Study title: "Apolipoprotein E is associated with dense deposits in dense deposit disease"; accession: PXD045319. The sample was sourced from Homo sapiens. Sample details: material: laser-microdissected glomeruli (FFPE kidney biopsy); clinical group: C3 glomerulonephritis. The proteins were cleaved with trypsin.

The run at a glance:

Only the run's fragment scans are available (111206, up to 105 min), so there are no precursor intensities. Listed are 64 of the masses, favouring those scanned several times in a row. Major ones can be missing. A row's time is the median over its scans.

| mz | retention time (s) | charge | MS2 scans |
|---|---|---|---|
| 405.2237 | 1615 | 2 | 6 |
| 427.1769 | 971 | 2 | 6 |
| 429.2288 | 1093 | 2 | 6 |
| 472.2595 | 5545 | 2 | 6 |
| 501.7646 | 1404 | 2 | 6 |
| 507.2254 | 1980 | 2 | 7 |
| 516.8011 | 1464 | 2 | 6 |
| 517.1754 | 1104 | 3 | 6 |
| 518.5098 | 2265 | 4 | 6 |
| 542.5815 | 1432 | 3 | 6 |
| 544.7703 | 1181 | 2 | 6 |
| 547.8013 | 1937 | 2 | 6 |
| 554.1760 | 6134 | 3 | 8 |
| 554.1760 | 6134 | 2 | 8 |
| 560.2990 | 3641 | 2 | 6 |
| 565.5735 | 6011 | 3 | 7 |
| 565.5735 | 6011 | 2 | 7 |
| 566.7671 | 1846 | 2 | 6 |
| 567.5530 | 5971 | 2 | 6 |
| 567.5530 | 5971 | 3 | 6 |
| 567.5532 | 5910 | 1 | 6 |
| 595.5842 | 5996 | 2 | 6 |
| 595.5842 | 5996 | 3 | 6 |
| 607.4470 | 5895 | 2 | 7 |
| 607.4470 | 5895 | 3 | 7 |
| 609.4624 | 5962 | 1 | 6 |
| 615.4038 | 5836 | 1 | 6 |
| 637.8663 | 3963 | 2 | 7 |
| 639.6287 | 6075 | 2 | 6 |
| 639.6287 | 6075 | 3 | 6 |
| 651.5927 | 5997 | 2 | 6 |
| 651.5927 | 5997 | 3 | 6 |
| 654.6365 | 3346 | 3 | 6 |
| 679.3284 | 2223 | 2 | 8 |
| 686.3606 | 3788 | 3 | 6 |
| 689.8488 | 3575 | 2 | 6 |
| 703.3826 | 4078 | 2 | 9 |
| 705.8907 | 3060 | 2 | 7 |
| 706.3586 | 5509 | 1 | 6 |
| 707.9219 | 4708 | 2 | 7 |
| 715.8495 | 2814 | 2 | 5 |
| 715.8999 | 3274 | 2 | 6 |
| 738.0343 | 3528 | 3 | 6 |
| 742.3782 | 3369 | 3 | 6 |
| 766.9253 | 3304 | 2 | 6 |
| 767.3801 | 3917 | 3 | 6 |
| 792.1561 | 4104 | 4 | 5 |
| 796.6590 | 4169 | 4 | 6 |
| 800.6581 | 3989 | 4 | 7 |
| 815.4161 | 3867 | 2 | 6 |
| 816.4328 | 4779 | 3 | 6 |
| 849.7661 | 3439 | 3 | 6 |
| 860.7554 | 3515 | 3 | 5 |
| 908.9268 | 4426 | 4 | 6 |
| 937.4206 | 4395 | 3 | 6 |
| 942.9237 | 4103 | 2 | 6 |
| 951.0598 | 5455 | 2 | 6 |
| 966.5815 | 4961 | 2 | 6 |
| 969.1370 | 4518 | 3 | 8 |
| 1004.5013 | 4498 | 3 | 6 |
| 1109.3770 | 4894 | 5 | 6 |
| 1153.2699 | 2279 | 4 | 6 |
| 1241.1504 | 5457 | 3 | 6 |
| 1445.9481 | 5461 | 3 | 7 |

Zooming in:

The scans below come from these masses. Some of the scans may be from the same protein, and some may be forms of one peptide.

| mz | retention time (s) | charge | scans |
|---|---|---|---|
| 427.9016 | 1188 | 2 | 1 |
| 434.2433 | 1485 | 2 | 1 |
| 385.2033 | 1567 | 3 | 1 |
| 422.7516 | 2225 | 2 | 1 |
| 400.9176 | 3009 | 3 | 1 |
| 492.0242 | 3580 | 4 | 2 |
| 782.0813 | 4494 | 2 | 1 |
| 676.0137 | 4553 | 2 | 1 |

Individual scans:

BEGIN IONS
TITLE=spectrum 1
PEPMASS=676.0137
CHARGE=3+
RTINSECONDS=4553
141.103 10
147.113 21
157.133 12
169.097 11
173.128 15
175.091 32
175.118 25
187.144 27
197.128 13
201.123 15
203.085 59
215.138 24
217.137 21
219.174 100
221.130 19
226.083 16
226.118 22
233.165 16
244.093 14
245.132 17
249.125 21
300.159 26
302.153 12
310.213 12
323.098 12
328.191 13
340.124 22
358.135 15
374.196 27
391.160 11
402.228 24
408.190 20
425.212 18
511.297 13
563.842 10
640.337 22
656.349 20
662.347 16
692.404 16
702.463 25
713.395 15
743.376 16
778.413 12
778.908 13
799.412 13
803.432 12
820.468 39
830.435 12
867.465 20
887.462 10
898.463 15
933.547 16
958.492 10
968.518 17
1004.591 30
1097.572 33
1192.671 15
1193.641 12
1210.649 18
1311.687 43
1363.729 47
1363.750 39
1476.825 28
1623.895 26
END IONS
Assignments:
y1: 147.113
y4: 511.297
y5: 640.337
y7: 867.465
y8: 968.518
y9: 1097.572
y10: 1210.649
y11: 1311.687
y11^2+: 656.349
y13^2+: 778.413
b2: 244.093
b3: 358.135
b2-H2O: 226.083
b3-H2O: 340.124
y13^2+ iso1: 778.908
Leading candidate: ENNIMITLETNIEHNLK, probability 99%
Looks chimeric with: MAVTFIGNSTAIQELFKR (3+, m/z 676.03): y1 175.118, b2 203.085, b3 302.153, y6 820.468, y7 933.547, y8 1004.591, y10 1192.671, y12 1363.729, y13 1476.825, y14 1623.895

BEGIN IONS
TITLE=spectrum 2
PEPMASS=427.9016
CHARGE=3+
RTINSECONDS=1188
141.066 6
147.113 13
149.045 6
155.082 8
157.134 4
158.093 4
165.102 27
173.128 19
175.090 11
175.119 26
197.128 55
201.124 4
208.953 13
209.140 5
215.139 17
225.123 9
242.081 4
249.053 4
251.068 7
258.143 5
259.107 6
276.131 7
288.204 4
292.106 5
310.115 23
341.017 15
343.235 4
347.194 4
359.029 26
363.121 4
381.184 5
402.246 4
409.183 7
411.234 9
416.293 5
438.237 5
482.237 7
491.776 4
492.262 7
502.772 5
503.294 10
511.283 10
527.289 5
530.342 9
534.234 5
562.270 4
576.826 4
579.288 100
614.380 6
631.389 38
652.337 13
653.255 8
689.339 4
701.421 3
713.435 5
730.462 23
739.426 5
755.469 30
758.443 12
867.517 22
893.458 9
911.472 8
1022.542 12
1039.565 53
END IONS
Assignments:
y1: 147.113
y4: 530.342
y5: 631.389
y6: 730.462
y7: 867.517
y8^2+: 491.776
y9: 1039.565
y9^3+: 347.194
y10^2+: 576.826
y6-NH3: 713.435
y9-NH3: 1022.542
y9-H2O^2+: 511.283
b2-H2O: 225.123
b5-H2O: 534.234
a2: 215.139
int. GDH: 310.115
int. GDHV: 409.183
Leading candidate: ELGDHVTNLRK, probability 99%

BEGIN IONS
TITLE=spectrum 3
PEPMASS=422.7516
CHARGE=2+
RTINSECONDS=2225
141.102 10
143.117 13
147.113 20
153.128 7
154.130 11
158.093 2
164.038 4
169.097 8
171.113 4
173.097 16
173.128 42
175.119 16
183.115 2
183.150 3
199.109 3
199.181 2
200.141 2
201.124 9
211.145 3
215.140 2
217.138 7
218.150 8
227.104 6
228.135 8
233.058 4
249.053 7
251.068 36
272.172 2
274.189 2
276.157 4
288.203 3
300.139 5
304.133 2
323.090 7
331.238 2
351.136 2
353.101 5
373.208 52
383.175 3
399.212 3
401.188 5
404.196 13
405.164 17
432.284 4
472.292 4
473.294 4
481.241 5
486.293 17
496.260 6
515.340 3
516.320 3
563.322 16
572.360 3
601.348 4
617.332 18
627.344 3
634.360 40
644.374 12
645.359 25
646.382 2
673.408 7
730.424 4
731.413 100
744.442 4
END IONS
Assignments:
y1: 147.113
y2: 218.150
y3: 331.238
y4: 432.284
y5: 563.322
y6: 634.360
y7: 731.413
b2: 211.145
y2-H2O: 200.141
y2-NH3: 201.124
y6-NH3: 617.332
b5-H2O: 496.260
a2: 183.150
int. PAM: 300.139
int. AMT: 304.133
int. PAMT: 401.188
Leading candidate: IPAMTIAK, probability 99%

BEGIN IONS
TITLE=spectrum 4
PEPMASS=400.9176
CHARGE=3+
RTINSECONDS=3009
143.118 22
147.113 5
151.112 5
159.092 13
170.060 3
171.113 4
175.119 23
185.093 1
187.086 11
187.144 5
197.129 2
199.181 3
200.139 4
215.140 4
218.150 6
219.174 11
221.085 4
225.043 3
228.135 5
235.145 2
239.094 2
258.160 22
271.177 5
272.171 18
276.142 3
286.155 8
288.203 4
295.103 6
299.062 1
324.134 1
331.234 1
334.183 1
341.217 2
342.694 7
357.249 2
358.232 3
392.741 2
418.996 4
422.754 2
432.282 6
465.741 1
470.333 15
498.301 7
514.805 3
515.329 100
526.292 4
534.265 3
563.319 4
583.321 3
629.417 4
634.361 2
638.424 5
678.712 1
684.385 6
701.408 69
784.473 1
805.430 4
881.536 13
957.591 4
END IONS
Assignments:
y1: 147.113
y2: 218.150
y3: 331.234
y4: 432.282
y5: 563.319
y6: 634.361
y8^2+: 422.754
b2: 215.140
b3: 357.249
b4: 470.333
b6: 638.424
y2-H2O: 200.139
b2-H2O: 197.129
a2: 187.144
Leading candidate: TLK[+14.0157]IPAMTIAK, probability 40%

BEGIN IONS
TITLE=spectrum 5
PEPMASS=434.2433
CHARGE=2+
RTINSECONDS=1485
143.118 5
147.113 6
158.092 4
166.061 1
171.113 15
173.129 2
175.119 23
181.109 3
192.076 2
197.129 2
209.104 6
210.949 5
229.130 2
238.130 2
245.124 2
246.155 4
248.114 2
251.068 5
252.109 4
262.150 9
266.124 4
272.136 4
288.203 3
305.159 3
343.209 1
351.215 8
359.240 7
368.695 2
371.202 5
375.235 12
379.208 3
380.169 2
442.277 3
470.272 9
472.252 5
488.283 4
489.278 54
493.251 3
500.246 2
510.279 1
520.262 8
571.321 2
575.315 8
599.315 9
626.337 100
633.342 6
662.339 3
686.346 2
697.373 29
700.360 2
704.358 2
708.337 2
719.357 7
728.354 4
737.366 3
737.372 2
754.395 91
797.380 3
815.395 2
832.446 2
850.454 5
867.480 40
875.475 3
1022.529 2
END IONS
Assignments:
y1: 175.119
y2: 262.150
y3: 375.235
y4: 489.278
y5: 626.337
y6: 697.373
y7: 754.395
b2: 171.113
b4: 379.208
b5: 493.251
y1-NH3: 158.092
y2-NH3: 245.124
y4-NH3: 472.252
y5-NH3^2+: 305.159
y7-NH3: 737.366
y7-H2O^2+: 368.695
a2: 143.118
a4: 351.215
parent: 867.480
int. AH-CO: 181.109
int. AH: 209.104
int. HN: 252.109
int. GAH: 266.124
int. GAHN: 380.169
Leading candidate: LGAHNLSR, probability 99%

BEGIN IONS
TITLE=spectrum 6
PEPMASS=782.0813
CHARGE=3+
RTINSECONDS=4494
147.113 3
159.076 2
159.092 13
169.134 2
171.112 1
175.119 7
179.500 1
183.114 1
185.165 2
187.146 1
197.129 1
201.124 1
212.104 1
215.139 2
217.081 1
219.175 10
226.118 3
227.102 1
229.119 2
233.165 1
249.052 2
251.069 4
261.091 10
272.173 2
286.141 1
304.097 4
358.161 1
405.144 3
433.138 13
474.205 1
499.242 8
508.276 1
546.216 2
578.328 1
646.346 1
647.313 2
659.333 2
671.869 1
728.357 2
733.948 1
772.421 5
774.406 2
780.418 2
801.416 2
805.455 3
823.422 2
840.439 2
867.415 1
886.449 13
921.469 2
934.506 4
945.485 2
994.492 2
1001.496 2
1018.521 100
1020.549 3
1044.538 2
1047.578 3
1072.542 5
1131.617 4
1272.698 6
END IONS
Assignments:
y1: 147.113
y5: 578.328
y7: 805.455
y8: 934.506
y9: 1047.578
y11: 1272.698
b6: 659.333
b7: 772.421
b8: 886.449
b9: 1072.542
y16-H2O^2+: 921.469
imm W: 159.092
Leading candidate: K[+14.0157]VNESSLNWPQLENIGNFIK, probability 30%

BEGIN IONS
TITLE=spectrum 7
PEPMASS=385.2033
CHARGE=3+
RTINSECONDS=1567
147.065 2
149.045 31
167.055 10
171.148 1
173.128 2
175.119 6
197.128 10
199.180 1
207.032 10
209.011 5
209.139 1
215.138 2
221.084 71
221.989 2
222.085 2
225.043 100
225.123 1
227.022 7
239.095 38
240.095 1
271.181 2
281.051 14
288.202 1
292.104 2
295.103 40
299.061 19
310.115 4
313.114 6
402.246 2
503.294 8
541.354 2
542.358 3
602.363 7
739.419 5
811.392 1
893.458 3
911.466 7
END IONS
Relative to scan 2, this peptide measures about 128.09 Da lighter. Moved by the same mass: scan 2's y4 to 402.246 (y3 here), y5 to 503.294 (y4 here), y6 to 602.363 (y5 here), y7 to 739.419 (y6 here), y9 to 911.466 (y8 here).
Assignments:
y1: 175.119
y2: 288.202
y3: 402.246
y4: 503.294
y5: 602.363
y6: 739.419
y8: 911.466
y8-H2O: 893.458
b2-H2O: 225.123
a2: 215.138
Leading candidate: ELGDHVTNLR, probability 90%

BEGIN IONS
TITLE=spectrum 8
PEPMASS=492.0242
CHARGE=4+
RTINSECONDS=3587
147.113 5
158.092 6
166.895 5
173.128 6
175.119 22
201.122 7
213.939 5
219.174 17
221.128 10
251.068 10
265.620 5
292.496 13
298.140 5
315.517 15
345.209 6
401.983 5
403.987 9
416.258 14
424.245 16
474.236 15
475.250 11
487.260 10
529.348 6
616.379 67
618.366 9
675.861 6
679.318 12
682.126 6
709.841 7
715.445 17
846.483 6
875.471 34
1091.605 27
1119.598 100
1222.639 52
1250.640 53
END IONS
Assignments:
y1: 175.119
y3: 416.258
y4: 529.348
y5: 616.379
y6: 715.445
y7: 846.483
b5: 618.366
b7: 875.471
b7^3+: 292.496
b9: 1119.598
b10: 1250.640
y1-NH3: 158.092
a9: 1091.605
a10: 1222.639
int. SL-CO: 173.128
int. SL: 201.122
Leading candidate: RARPHAWPFMVSLQLR, probability 99%

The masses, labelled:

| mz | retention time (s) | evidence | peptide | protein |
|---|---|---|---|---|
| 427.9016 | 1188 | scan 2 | ELGDHVTNLRK | FTH1 |
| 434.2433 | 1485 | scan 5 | LGAHNLSR | ELANE |
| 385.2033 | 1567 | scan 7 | ELGDHVTNLR | FTH1 |
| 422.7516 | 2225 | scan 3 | IPAMTIAK | HSPD1 |
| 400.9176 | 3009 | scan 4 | TLK[+14.0157]IPAMTIAK (only a guess) | HSPD1, if the peptide is right |
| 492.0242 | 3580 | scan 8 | RARPHAWPFMVSLQLR | ELANE |
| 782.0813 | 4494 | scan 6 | K[+14.0157]VNESSLNWPQLENIGNFIK (only a guess) | CNN3, if the peptide is right |
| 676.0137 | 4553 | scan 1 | ENNIMITLETNIEHNLK | SLK |

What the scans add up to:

- Scans 2 and 7: 2 peptides of Ferritin heavy chain (FTH1, P02794). These scans cover residues 148-158 of its 183 residues.
- Scans 5 and 8: 2 peptides of Neutrophil elastase (ELANE, P08246). These scans cover residues 35-50 and 84-91 of its 267 residues.